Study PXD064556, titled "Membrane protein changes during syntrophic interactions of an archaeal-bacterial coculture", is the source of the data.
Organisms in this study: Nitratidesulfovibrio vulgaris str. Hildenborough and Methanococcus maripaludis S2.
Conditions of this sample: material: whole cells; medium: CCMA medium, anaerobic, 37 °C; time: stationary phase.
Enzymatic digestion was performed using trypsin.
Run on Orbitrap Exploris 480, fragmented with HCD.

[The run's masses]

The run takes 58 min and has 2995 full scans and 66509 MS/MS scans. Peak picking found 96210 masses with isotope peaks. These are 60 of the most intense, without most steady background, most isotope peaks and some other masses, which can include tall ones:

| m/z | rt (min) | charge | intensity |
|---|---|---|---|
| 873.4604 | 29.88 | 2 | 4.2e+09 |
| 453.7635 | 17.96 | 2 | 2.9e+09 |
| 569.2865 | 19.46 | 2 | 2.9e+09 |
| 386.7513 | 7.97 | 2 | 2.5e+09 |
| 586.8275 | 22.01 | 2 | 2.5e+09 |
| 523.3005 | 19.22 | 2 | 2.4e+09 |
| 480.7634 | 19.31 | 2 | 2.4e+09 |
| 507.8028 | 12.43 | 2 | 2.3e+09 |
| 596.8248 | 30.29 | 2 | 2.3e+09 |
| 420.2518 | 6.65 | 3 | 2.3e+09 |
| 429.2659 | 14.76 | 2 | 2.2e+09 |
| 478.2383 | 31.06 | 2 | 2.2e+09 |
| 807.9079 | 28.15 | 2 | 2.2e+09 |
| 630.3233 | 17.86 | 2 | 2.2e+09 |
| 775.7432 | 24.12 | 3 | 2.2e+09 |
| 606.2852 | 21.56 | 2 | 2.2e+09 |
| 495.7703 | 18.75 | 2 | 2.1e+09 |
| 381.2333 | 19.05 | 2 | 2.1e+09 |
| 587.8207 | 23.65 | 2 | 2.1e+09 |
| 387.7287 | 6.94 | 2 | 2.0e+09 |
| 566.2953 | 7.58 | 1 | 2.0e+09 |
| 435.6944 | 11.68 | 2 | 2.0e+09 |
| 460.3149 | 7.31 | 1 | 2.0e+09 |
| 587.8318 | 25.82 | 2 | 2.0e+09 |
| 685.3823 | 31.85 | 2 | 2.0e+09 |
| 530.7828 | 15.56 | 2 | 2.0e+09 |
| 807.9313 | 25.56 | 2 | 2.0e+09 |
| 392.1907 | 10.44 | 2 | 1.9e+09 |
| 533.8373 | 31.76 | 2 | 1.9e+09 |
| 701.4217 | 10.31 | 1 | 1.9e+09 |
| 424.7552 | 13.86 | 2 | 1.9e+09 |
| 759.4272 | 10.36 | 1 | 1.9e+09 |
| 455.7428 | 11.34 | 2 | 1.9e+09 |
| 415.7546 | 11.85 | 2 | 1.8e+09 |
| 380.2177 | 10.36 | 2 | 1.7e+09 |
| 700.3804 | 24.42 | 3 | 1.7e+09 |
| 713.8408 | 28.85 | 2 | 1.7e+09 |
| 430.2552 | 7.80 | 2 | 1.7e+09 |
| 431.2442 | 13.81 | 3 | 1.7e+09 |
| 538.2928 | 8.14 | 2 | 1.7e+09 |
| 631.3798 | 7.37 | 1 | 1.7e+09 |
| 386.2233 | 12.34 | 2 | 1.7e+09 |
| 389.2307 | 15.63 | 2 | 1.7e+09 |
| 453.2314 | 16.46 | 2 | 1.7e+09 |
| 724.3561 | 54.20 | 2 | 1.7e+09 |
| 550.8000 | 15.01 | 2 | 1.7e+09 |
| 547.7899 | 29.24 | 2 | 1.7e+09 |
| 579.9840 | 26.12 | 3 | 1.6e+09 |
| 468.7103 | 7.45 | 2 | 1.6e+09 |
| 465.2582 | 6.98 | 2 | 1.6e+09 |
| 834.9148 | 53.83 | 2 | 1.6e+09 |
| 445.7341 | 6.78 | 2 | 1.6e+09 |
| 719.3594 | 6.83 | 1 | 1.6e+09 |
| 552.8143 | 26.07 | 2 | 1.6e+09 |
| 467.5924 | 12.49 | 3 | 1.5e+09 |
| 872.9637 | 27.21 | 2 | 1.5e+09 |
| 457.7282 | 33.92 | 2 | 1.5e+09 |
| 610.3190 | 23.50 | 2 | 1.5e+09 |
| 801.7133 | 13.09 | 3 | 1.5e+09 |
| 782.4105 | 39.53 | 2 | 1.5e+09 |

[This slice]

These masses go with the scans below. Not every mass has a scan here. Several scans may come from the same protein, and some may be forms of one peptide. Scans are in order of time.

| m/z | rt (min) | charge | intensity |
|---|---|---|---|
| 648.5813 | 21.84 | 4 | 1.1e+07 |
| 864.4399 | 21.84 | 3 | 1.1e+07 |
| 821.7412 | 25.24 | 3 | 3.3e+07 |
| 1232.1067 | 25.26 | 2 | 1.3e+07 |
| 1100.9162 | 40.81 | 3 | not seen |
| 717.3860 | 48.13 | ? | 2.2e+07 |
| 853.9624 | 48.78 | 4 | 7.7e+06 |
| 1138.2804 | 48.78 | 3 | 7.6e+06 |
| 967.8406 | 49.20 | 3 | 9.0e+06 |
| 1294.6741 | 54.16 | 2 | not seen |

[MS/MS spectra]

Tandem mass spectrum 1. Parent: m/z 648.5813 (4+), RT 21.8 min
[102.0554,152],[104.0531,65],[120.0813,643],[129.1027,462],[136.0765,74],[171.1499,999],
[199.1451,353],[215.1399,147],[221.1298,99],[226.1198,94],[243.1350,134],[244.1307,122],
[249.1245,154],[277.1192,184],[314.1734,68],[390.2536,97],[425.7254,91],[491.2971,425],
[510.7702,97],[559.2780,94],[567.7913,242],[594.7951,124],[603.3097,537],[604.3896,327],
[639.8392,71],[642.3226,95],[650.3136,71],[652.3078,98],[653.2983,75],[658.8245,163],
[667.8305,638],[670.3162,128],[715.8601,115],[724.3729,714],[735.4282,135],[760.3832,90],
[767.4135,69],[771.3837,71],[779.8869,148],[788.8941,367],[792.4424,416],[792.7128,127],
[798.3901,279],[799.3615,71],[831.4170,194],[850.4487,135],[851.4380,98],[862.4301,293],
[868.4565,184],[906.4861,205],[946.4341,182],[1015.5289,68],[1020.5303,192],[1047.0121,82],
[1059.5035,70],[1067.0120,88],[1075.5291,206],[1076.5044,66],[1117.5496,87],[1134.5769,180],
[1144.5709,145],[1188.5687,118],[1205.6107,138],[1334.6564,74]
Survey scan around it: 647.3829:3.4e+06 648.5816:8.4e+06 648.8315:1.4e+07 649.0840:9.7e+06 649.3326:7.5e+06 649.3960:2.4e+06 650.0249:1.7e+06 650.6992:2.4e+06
Fragment annotation: 491.2971: y4+, 735.4282: y6+ +MI, 792.4424: y7+ +G, 906.4861: y8+ +N, 1020.5303: y9+ +N, 510.7702: y9++, 1134.5769: y10+ +N, 567.7913: y10++, 1205.6107: y11+ +A, 603.3097: y11++, 1334.6564: y12+ +E, 667.8305: y12++, 724.3729: y13++ +L, 788.8941: y14++ +E, 862.4301: y15++ +F, 1047.0121: y19++, 1075.5291: y20++ +G, 798.3901: y22+++ +DK, 831.4170: y23+++ +V, 199.1451: b2+ +VV, 314.1734: b3+ +D, 767.4135: b8+, 868.4565: b9+ +T, 1015.5289: b10+ +F, 1144.5709: b11+ +E, 129.1027: y1-H2O+, 1117.5496: y10-NH3+, 559.2780: y10-NH3++, 594.7951: y11-NH3++, 658.8245: y12-H2O++, 715.8601: y13-NH3++, 779.8869: y14-H2O++, 1067.0120: y20-NH3++, 850.4487: b9-H2O+, 851.4380: b9-NH3+, 425.7254: b9-H2O++, 171.1499: a2+, 215.1399: internal IT, 221.1298: internal TF-CO, 243.1350: internal EL, 244.1307: internal DK, 249.1245: internal TF, 277.1192: internal FE, 102.0554: imm. E, 104.0531: imm. M, 120.0813: imm. F
Sequence: VVDKGPNGTFELEANNNGMITSRK
Match confidence: confident, 99%

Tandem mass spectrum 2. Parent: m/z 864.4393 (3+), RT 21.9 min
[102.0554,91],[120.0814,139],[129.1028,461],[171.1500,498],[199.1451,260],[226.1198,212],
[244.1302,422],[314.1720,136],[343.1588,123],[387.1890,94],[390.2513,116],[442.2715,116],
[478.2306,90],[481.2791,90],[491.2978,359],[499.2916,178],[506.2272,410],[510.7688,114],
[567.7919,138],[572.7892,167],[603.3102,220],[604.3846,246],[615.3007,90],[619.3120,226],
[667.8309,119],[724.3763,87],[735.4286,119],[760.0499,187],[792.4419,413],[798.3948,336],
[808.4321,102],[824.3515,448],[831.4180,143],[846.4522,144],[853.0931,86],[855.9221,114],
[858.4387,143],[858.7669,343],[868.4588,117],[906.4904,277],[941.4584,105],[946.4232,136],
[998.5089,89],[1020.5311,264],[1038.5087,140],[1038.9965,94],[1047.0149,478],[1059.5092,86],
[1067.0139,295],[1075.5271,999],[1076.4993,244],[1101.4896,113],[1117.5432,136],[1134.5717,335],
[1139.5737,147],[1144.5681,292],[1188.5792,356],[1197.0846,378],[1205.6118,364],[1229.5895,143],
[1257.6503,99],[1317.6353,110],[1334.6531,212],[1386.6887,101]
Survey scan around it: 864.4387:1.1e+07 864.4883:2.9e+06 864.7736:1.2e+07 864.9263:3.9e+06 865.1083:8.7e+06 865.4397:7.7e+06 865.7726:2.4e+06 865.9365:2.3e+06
Same neutral mass as scan 1, in a different charge state and at about the same time. Shared peaks include scan 1's y11++, y12+, y12++, y13++, y19++, y20++, y22+++ and y23+++.
Fragment annotation: 390.2513: y3+ +SRK, 491.2978: y4+ +T, 604.3846: y5+ +I, 735.4286: y6+ +M, 792.4419: y7+ +G, 906.4904: y8+ +N, 1020.5311: y9+ +N, 510.7688: y9++, 1134.5717: y10+ +N, 567.7919: y10++, 1205.6118: y11+ +A, 603.3102: y11++, 1334.6531: y12+ +E, 667.8309: y12++, 724.3763: y13++ +L, 941.4584: y17++, 1047.0149: y19++ +PN, 1075.5271: y20++ +G, 1139.5737: y21++ +K, 760.0499: y21+++, 1197.0846: y22++ +D, 798.3948: y22+++, 831.4180: y23+++ +V, 199.1451: b2+ +VV, 314.1720: b3+ +D, 442.2715: b4+ +K, 499.2916: b5+ +G, 868.4588: b9+, 1144.5681: b11+ +FE, 572.7892: b11++, 1257.6503: b12+ +L, 1386.6887: b13+ +E, 129.1028: y1-H2O+, 1117.5432: y10-NH3+, 1188.5792: y11-NH3+, 1317.6353: y12-NH3+, 1038.5087: y19-NH3++, 1067.0139: y20-NH3++, 481.2791: b5-H2O+, 998.5089: b10-NH3+, 171.1500: a2+, 858.4387: prec-H2O+++, 858.7669: prec-NH3+++, 244.1302: internal DK, 102.0554: imm. E, 120.0814: imm. F
Sequence: VVDKGPNGTFELEANNNGMITSRK
Match confidence: confident, 99%

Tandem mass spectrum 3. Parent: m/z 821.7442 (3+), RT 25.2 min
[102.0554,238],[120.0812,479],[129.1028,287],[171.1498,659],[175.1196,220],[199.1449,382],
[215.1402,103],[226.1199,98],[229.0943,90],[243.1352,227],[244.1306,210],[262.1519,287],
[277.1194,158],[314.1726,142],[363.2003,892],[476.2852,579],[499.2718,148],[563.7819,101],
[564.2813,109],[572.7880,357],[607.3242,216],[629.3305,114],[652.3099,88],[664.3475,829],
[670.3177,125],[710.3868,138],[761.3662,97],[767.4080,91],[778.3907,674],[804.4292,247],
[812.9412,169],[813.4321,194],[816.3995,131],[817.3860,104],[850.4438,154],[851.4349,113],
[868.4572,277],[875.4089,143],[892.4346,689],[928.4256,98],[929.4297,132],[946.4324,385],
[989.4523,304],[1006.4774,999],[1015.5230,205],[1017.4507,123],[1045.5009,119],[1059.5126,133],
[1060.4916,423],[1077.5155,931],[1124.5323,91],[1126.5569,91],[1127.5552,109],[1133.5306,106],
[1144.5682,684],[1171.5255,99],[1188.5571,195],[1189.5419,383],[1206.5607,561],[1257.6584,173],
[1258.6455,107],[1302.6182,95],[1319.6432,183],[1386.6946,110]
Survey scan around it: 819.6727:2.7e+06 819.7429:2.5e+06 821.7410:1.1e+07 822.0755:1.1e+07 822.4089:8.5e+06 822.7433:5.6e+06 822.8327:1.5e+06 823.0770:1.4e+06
Against scan 2, the neutral mass is about 128.09 Da lighter. Shared peaks include scan 2's b2+, b3+, b9+, b11+, b11++, b12+ and b13+. Moved by the same mass: scan 2's y7+ to 664.3475 (y6+ here), y8+ to 778.3907 (y7+ here), y9+ to 892.4346 (y8+ here), y10+ to 1006.4774 (y9+ here), y11+ to 1077.5155 (y10+ here).
Fragment annotation: 175.1196: y1+ +R, 262.1519: y2+ +S, 363.2003: y3+ +T, 476.2852: y4+ +I, 607.3242: y5+ +M, 664.3475: y6+ +G, 778.3907: y7+ +N, 892.4346: y8+ +N, 1006.4774: y9+ +N, 1077.5155: y10+ +A, 1206.5607: y11+ +E, 1319.6432: y12+ +L, 199.1449: b2+ +VV, 314.1726: b3+ +D, 710.3868: b7+, 767.4080: b8+ +G, 868.4572: b9+ +T, 1015.5230: b10+ +F, 1144.5682: b11+ +E, 572.7880: b11++, 1257.6584: b12+ +L, 629.3305: b12++, 1386.6946: b13+ +E, 761.3662: y7-NH3+, 875.4089: y8-NH3+, 989.4523: y9-NH3+, 1059.5126: y10-H2O+, 1060.4916: y10-NH3+, 1188.5571: y11-H2O+, 1189.5419: y11-NH3+, 1302.6182: y12-NH3+, 1124.5323: y21-NH3++, 850.4438: b9-H2O+, 851.4349: b9-NH3+, 1126.5569: b11-H2O+, 563.7819: b11-H2O++, 171.1498: a2+, 215.1402: internal IT, 229.0943: internal NN, 243.1352: internal EL, 244.1306: internal DK, 277.1194: internal FE, 102.0554: imm. E, 120.0812: imm. F, 564.2813: b11-H2O++ isotope, 1127.5552: b11-H2O+ isotope
Sequence: VVDKGPNGTFELEANNNGMITSR
Match confidence: confident, 99%

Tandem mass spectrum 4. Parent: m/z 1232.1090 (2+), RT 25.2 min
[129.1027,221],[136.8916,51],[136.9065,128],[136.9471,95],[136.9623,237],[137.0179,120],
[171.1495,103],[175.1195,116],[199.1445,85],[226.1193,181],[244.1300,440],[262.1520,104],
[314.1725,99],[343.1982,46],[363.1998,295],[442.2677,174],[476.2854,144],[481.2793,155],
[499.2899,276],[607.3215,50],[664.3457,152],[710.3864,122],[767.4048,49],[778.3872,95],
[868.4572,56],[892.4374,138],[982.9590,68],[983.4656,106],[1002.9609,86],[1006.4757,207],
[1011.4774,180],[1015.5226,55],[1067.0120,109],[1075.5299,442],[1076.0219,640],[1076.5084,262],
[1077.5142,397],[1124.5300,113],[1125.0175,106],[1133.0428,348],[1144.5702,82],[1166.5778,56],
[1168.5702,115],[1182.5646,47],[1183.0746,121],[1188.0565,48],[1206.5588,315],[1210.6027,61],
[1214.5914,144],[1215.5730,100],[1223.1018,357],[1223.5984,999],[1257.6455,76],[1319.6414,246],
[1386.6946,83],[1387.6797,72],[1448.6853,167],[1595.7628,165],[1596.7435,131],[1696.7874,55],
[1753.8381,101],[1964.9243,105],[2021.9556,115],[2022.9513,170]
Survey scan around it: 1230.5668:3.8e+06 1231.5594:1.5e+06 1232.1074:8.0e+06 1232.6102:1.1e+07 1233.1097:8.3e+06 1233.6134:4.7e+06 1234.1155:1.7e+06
The same neutral mass as scan 3, at another charge and at about the same time. Recurring here: that scan's y5+, y6+, y7+, y8+, y9+, y10+, y11+ and y12+.
Fragment annotation: 175.1195: y1+ +R, 262.1520: y2+ +S, 363.1998: y3+ +T, 476.2854: y4+ +I, 607.3215: y5+ +M, 664.3457: y6+ +G, 778.3872: y7+ +N, 892.4374: y8+ +N, 1006.4757: y9+ +N, 1077.5142: y10+ +A, 1206.5588: y11+ +E, 1319.6414: y12+ +L, 1448.6853: y13+ +E, 1595.7628: y14+ +F, 1696.7874: y15+ +T, 1753.8381: y16+ +G, 1964.9243: y18+ +PN, 982.9590: y18++, 2021.9556: y19+ +G, 1011.4774: y19++, 1075.5299: y20++ +K, 1133.0428: y21++ +D, 1182.5646: y22++ +V, 199.1445: b2+ +VV, 314.1725: b3+ +D, 442.2677: b4+ +K, 499.2899: b5+ +G, 710.3864: b7+ +PN, 767.4048: b8+ +G, 868.4572: b9+ +T, 1015.5226: b10+ +F, 1144.5702: b11+ +E, 1257.6455: b12+ +L, 1386.6946: b13+ +E, 1002.9609: y19-NH3++, 1067.0120: y20-NH3++, 1124.5300: y21-NH3++, 481.2793: b5-H2O+, 171.1495: a2+, 1223.1018: prec-H2O++, 1223.5984: prec-NH3++, 244.1300: internal DK, 343.1982: internal VDK, 983.4656: y18++ isotope, 1183.0746: y22++ isotope, 2022.9513: y19+ isotope
Sequence: VVDKGPNGTFELEANNNGMITSR
Match confidence: confident, 99%

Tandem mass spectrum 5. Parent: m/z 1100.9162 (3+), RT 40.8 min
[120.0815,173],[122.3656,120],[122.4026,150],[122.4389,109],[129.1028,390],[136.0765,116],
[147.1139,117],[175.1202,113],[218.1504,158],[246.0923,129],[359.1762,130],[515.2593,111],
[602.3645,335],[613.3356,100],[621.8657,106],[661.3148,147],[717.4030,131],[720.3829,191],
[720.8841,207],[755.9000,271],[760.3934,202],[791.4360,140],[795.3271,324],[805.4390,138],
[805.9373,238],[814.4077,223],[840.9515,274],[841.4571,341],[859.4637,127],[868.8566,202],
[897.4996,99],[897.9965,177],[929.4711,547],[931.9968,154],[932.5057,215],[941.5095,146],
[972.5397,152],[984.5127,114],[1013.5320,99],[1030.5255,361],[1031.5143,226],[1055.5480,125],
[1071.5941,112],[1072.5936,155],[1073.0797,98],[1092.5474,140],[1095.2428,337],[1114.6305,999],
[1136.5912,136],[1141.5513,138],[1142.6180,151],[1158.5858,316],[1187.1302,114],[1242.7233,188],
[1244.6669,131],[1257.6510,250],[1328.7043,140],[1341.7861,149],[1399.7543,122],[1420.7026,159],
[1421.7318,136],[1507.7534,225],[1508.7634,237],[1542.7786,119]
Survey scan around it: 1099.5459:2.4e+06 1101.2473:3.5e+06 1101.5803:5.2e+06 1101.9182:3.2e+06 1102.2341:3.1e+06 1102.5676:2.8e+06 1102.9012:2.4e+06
Fragment annotation: 147.1139: y1+ +K, 218.1504: y2+ +A, 602.3645: y5+ +IRD, 717.4030: y6+ +D, 929.4711: y8+ +PD, 1030.5255: y9+ +T, 1158.5858: y10+ +Q, 1257.6510: y11+ +V, 1420.7026: y12+ +Y, 1507.7534: y13+ +S, 515.2593: b4+, 814.4077: b7+ +LAD, 984.5127: b9+ +GL, 1055.5480: b10+ +A, 613.3356: b12++ +LG, 720.3829: b14++ +VD, 755.9000: b15++ +A, 805.4390: b16++ +V, 840.9515: b17++ +A, 897.4996: b18++ +L, 129.1028: y1-H2O+, 1141.5513: y10-NH3+, 1328.7043: y26-NH3++, 1421.7318: b14-H2O+, 931.9968: b19-H2O++, 932.5057: b19-NH3++, 1013.5320: b20-H2O++, 1095.2428: prec-NH3+++, 136.0765: imm. Y, 720.8841: b14++ isotope, 805.9373: b16++ isotope, 841.4571: b17++ isotope, 897.9965: b18++ isotope, 1508.7634: y13+ isotope
Sequence: DRKDLADGLALGVDAVALSYVQTPDDIRDAK
Match confidence: confident, 99%

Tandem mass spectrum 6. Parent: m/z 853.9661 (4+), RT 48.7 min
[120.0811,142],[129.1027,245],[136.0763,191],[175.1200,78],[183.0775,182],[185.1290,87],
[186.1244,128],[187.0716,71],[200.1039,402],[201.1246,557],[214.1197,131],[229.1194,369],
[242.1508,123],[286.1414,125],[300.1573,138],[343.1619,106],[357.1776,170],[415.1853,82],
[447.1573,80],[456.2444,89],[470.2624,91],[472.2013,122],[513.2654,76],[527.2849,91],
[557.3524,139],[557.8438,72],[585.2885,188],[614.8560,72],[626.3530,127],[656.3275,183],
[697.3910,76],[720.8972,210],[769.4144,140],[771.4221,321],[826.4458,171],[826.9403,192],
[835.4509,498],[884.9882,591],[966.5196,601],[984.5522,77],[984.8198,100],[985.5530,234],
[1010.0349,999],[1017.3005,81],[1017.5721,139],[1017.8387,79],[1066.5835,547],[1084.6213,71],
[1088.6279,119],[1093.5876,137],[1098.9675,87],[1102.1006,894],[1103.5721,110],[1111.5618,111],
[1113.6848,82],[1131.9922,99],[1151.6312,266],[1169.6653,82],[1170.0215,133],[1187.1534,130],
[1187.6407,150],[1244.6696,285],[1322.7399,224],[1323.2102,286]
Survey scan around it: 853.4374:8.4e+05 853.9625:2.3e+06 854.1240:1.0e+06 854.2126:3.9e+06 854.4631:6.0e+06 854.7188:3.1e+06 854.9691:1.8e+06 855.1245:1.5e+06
Fragment annotation: 175.1200: y1+ +R, 1113.6848: y9+, 614.8560: y10++ +D, 720.8972: y12++ +PD, 771.4221: y13++ +T, 835.4509: y14++ +Q, 884.9882: y15++ +V, 966.5196: y16++ +Y, 1010.0349: y17++ +S, 1066.5835: y18++ +L, 1102.1006: y19++ +A, 1151.6312: y20++ +V, 1187.1534: y21++ +A, 1244.6696: y22++ +D, 229.1194: b2+ +DL, 300.1573: b3+ +A, 415.1853: b4+ +D, 472.2013: b5+ +G, 585.2885: b6+ +L, 656.3275: b7+ +A, 769.4144: b8+ +L, 826.4458: b9+ +G, 1111.5618: b12+ +VDA, 826.9403: y14-NH3++, 1093.5876: y19-NH3++, 201.1246: a2+, 185.1290: internal LA, 187.0716: internal AD, 242.1508: internal GLA, 286.1414: internal DGL, 343.1619: internal GVDA, 357.1776: internal LADG, 136.0763: imm. Y
Sequence: DLADGLALGVDAVALSYVQTPDDIRDAKEIIR
Match confidence: fairly confident, 90%

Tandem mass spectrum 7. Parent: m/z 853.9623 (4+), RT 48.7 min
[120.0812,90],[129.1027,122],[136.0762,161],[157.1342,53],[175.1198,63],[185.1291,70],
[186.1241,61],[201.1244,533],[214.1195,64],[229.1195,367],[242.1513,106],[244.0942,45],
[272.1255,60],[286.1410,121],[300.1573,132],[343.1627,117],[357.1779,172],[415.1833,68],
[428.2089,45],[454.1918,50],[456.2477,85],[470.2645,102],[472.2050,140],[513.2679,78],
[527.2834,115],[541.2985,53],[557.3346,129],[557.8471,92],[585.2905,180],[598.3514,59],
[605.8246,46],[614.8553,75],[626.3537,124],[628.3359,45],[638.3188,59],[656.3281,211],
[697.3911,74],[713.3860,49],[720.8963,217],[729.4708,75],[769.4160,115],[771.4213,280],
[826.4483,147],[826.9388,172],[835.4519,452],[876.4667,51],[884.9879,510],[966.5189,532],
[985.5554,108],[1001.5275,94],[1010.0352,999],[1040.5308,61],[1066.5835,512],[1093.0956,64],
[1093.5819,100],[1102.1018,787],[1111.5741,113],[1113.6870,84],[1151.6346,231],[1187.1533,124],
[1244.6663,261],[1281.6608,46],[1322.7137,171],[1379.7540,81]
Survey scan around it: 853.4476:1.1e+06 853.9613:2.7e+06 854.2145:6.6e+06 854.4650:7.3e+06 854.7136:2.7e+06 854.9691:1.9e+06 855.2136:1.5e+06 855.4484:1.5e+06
Same precursor as scan 6 and at about the same time. Recurring here: that scan's y15++, y16++, y17++, y18++, y19++, y20++, y21++ and y22++.
Fragment annotation: 175.1198: y1+ +R, 729.4708: y6+, 1113.6870: y9+ +IRD, 557.3346: y9++, 614.8553: y10++ +D, 720.8963: y12++ +PD, 771.4213: y13++ +T, 835.4519: y14++ +Q, 884.9879: y15++ +V, 966.5189: y16++ +Y, 1010.0352: y17++ +S, 1066.5835: y18++ +L, 1102.1018: y19++ +A, 1151.6346: y20++ +V, 1187.1533: y21++ +A, 1244.6663: y22++ +D, 1322.7137: y24++ +GV, 229.1195: b2+ +DL, 300.1573: b3+ +A, 415.1833: b4+ +D, 472.2050: b5+ +G, 585.2905: b6+ +L, 656.3281: b7+ +A, 769.4160: b8+ +L, 1040.5308: b11+ +GVD, 1111.5741: b12+ +A, 1281.6608: b14+ +VA, 826.4483: y14-H2O++, 826.9388: y14-NH3++, 876.4667: y15-NH3++, 1001.5275: y17-NH3++, 1093.0956: y19-H2O++, 1093.5819: y19-NH3++, 454.1918: b5-H2O+, 638.3188: b7-H2O+, 201.1244: a2+, 628.3359: a7+, 157.1342: internal LA-CO, 185.1291: internal LA, 242.1513: internal GLA, 244.0942: internal ADG, 272.1255: internal GVD, 286.1410: internal DGL, 343.1627: internal GVDA, 357.1779: internal LADG, 136.0762: imm. Y
Sequence: DLADGLALGVDAVALSYVQTPDDIRDAKEIIR
Match confidence: confident, 99%

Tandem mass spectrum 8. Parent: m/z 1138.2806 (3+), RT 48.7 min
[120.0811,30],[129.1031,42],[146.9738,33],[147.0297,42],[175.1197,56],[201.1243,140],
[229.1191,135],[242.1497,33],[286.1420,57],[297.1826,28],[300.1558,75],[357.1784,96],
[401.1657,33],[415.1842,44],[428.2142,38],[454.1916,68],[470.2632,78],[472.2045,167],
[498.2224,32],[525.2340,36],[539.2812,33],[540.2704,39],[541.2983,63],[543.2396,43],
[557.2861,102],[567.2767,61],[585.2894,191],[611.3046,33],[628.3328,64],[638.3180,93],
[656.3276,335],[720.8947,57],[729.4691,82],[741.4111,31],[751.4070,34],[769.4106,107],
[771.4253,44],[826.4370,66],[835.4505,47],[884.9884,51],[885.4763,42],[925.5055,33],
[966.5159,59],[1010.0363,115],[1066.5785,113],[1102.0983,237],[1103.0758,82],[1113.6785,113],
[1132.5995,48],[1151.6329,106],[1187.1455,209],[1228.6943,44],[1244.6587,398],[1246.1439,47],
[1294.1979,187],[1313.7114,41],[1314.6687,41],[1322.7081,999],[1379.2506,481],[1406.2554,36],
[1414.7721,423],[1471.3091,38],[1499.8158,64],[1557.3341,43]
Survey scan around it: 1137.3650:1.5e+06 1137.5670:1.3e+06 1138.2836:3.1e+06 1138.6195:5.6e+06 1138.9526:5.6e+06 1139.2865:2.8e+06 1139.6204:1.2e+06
Same neutral mass as scan 7, in a different charge state and at about the same time. Recurring here: that scan's y16++, y17++, y18++, y19++, y20++, y21++, y22++ and y24++.
Fragment annotation: 175.1197: y1+ +R, 729.4691: y6+, 1113.6785: y9+ +IRD, 1228.6943: y10+ +D, 720.8947: y12++ +PD, 771.4253: y13++ +T, 835.4505: y14++ +Q, 884.9884: y15++ +V, 966.5159: y16++ +Y, 1010.0363: y17++ +S, 1066.5785: y18++ +L, 1102.0983: y19++ +A, 1151.6329: y20++ +V, 1187.1455: y21++ +A, 1244.6587: y22++ +D, 1294.1979: y23++ +V, 1322.7081: y24++ +G, 1379.2506: y25++ +L, 1414.7721: y26++ +A, 1471.3091: y27++ +L, 1499.8158: y28++ +G, 1557.3341: y29++ +D, 229.1191: b2+ +DL, 300.1558: b3+ +A, 415.1842: b4+ +D, 472.2045: b5+ +G, 585.2894: b6+ +L, 656.3276: b7+ +A, 769.4106: b8+ +L, 826.4370: b9+ +G, 925.5055: b10+ +V, 1313.7114: y24-H2O++, 1406.2554: y26-NH3++, 454.1916: b5-H2O+, 567.2767: b6-H2O+, 638.3180: b7-H2O+, 751.4070: b8-H2O+, 201.1243: a2+, 628.3328: a7+, 1132.5995: prec-NH3+++, 242.1497: internal GLA, 286.1420: internal DGL, 357.1784: internal LADG
Sequence: DLADGLALGVDAVALSYVQTPDDIRDAKEIIR
Match confidence: confident, 99%

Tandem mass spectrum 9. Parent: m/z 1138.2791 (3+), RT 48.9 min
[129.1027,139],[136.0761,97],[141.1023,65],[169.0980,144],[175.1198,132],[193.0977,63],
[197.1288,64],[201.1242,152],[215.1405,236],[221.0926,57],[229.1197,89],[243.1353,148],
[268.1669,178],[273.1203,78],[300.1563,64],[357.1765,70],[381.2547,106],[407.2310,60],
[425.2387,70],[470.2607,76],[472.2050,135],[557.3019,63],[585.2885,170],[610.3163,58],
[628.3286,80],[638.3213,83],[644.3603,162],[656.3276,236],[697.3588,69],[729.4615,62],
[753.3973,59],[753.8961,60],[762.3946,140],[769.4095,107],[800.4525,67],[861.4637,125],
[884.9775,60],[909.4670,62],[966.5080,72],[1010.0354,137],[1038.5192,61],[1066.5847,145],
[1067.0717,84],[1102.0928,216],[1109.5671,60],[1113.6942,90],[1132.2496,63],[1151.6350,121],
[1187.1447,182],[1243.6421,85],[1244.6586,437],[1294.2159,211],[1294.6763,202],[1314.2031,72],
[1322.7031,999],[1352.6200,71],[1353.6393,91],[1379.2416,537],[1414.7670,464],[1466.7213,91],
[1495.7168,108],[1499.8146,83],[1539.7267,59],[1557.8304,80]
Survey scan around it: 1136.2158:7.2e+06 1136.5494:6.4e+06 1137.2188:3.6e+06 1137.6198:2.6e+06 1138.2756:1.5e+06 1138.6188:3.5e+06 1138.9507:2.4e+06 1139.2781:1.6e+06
The same precursor as scan 8 and at about the same time. Recurring here: that scan's y19++, y20++, y21++, y22++, y24++, y25++, y26++ and y28++.
Fragment annotation: 175.1198: y1+ +R, 729.4615: y6+, 884.9775: y15++, 966.5080: y16++ +Y, 1010.0354: y17++ +S, 1066.5847: y18++ +L, 1102.0928: y19++ +A, 1151.6350: y20++ +V, 1187.1447: y21++ +A, 1244.6586: y22++ +D, 1322.7031: y24++ +GV, 1379.2416: y25++ +L, 1414.7670: y26++ +A, 1499.8146: y28++ +GL, 229.1197: b2+ +DL, 300.1563: b3+ +A, 472.2050: b5+ +DG, 585.2885: b6+ +L, 656.3276: b7+ +A, 769.4095: b8+ +L, 1314.2031: y24-NH3++, 638.3213: b7-H2O+, 201.1242: a2+, 628.3286: a7+, 215.1405: internal EI-CO, 243.1353: internal EI, 357.1765: internal LADG, 136.0761: imm. Y
Sequence: DLADGLALGVDAVALSYVQTPDDIRDAKEIIR
Match confidence: confident, 99%

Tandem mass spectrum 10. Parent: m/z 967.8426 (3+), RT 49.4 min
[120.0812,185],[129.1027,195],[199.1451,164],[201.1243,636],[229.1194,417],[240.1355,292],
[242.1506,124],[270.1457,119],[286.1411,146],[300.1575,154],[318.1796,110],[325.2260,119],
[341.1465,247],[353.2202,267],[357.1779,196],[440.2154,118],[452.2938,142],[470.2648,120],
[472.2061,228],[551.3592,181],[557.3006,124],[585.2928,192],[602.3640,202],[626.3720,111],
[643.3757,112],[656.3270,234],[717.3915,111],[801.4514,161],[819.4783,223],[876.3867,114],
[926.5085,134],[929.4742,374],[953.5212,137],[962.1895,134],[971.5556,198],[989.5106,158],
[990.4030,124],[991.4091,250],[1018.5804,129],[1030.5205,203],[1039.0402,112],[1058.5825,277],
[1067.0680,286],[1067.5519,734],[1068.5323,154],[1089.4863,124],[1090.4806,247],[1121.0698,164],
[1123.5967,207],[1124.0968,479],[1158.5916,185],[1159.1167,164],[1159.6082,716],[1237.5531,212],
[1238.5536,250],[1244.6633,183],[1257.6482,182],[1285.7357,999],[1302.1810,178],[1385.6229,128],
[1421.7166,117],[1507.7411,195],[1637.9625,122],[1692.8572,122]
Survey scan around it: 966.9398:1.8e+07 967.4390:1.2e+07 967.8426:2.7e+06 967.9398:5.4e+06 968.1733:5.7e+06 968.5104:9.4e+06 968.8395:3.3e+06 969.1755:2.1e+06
Relative to scan 5, this peptide measures about 399.22 Da lighter. Shared peaks include that scan's y5+, y6+, y8+, y9+, y10+, y11+ and y13+. Moved by the same mass: that scan's b9+ to 585.2928 (b6+ here), b10+ to 656.3270 (b7+ here).
Fragment annotation: 602.3640: y5+, 717.3915: y6+ +D, 929.4742: y8+ +PD, 1030.5205: y9+ +T, 1158.5916: y10+ +Q, 1257.6482: y11+ +V, 1507.7411: y13+ +SY, 1123.5967: y21++, 1159.1167: y22++ +A, 229.1194: b2+ +DL, 300.1575: b3+ +A, 472.2061: b5+ +DG, 585.2928: b6+ +L, 656.3270: b7+ +A, 129.1027: y1-H2O+, 201.1243: a2+, 242.1506: internal GLA, 286.1411: internal DGL, 357.1779: internal LADG, 1124.0968: y21++ isotope
Sequence: DLADGLALGVDAVALSYVQTPDDIRDAK
Match confidence: fairly confident, 90%

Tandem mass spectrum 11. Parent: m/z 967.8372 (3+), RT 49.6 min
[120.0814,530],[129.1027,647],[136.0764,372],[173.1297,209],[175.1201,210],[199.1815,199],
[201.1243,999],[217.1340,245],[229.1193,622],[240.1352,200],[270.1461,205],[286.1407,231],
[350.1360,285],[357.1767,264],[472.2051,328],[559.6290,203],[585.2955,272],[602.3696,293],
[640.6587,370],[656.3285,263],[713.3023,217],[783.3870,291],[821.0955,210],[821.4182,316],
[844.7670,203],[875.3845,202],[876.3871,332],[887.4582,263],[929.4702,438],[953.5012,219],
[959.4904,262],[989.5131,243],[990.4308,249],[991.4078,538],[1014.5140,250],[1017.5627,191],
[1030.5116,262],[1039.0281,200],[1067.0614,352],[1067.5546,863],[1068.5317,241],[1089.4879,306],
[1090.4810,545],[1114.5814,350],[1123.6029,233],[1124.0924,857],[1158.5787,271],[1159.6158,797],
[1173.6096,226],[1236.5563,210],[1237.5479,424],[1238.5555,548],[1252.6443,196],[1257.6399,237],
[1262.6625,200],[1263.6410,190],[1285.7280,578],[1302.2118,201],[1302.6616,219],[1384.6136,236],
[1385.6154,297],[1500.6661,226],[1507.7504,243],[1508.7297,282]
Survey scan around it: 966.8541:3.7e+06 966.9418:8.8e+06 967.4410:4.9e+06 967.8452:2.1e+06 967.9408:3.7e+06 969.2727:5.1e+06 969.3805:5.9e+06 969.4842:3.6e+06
The same precursor as scan 10 and at about the same time. The peaks in common include that scan's b7+, y5+, y8+, y9+, y10+, y11+, y13+ and y21++.
Fragment annotation: 602.3696: y5+, 929.4702: y8+ +PDD, 1030.5116: y9+ +T, 1158.5787: y10+ +Q, 1257.6399: y11+ +V, 1507.7504: y13+ +SY, 1067.0614: y20++, 1123.6029: y21++ +L, 229.1193: b2+ +DL, 472.2051: b5+ +ADG, 585.2955: b6+ +L, 656.3285: b7+ +A, 129.1027: y1-H2O+, 887.4582: y16-NH3++, 1114.5814: y21-H2O++, 1263.6410: b14-H2O+, 201.1243: a2+, 286.1407: internal DGL, 357.1767: internal LADG, 136.0764: imm. Y, 1067.5546: y20++ isotope
Sequence: DLADGLALGVDAVALSYVQTPDDIRDAK
Match confidence: fairly confident, 90%

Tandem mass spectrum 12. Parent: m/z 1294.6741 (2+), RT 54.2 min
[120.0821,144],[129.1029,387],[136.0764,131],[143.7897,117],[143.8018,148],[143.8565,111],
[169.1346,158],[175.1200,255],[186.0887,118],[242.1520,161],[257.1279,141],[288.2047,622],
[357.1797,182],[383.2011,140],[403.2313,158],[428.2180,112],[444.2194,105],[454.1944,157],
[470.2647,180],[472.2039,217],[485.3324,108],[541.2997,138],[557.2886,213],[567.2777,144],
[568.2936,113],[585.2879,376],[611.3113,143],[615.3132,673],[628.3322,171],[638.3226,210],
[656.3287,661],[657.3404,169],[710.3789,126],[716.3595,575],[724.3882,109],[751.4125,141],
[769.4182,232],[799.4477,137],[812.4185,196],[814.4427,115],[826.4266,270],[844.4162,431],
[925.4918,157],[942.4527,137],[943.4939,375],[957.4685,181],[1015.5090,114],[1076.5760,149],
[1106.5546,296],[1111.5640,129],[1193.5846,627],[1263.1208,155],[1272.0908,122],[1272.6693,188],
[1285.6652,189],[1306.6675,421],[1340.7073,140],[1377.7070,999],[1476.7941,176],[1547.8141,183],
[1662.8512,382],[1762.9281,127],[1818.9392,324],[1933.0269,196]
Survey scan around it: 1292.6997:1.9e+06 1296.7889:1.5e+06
Fragment annotation: 175.1200: y1+ +R, 288.2047: y2+ +I, 403.2313: y3+ +D, 615.3132: y5+ +PD, 716.3595: y6+ +T, 844.4162: y7+ +Q, 943.4939: y8+ +V, 1106.5546: y9+ +Y, 1193.5846: y10+ +S, 1306.6675: y11+ +L, 1377.7070: y12+ +A, 1476.7941: y13+ +V, 1547.8141: y14+ +A, 1662.8512: y15+ +D, 1818.9392: y17+ +GV, 472.2039: b5+, 585.2879: b6+ +L, 656.3287: b7+ +A, 769.4182: b8+ +L, 826.4266: b9+ +G, 925.4918: b10+ +V, 1111.5640: b12+ +DA, 454.1944: b5-H2O+, 567.2777: b6-H2O+, 638.3226: b7-H2O+, 751.4125: b8-H2O+, 628.3322: a7+, 1285.6652: prec-NH3++, 242.1520: internal GLA, 357.1797: internal LADG, 136.0764: imm. Y
Sequence: DLADGLALGVDAVALSYVQTPDDIR isolated at M+1
Match confidence: confident, 99%

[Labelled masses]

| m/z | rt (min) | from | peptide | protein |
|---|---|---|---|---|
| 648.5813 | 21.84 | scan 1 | VVDKGPNGTFELEANNNGMITSRK | pyk |
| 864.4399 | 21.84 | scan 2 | VVDKGPNGTFELEANNNGMITSRK | pyk |
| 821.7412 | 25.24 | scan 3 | VVDKGPNGTFELEANNNGMITSR | pyk |
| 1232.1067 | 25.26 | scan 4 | VVDKGPNGTFELEANNNGMITSR | pyk |
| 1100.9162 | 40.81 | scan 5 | DRKDLADGLALGVDAVALSYVQTPDDIRDAK | pyk |
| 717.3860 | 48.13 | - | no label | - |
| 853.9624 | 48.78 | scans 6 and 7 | DLADGLALGVDAVALSYVQTPDDIRDAKEIIR | pyk |
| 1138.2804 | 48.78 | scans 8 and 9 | DLADGLALGVDAVALSYVQTPDDIRDAKEIIR | pyk |
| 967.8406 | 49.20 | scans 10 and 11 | DLADGLALGVDAVALSYVQTPDDIRDAK | pyk |
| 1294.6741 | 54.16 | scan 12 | DLADGLALGVDAVALSYVQTPDDIR isolated at M+1 | pyk |

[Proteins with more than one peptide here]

- Scans 1, 2, 3, 4, 5, 6, 7, 8, 9, 10, 11 and 12: 6 peptides of Pyruvate kinase (pyk, Q728T8, Nitratidesulfovibrio vulgaris). These scans cover residues 132-155 and 173-207 of its 469 residues.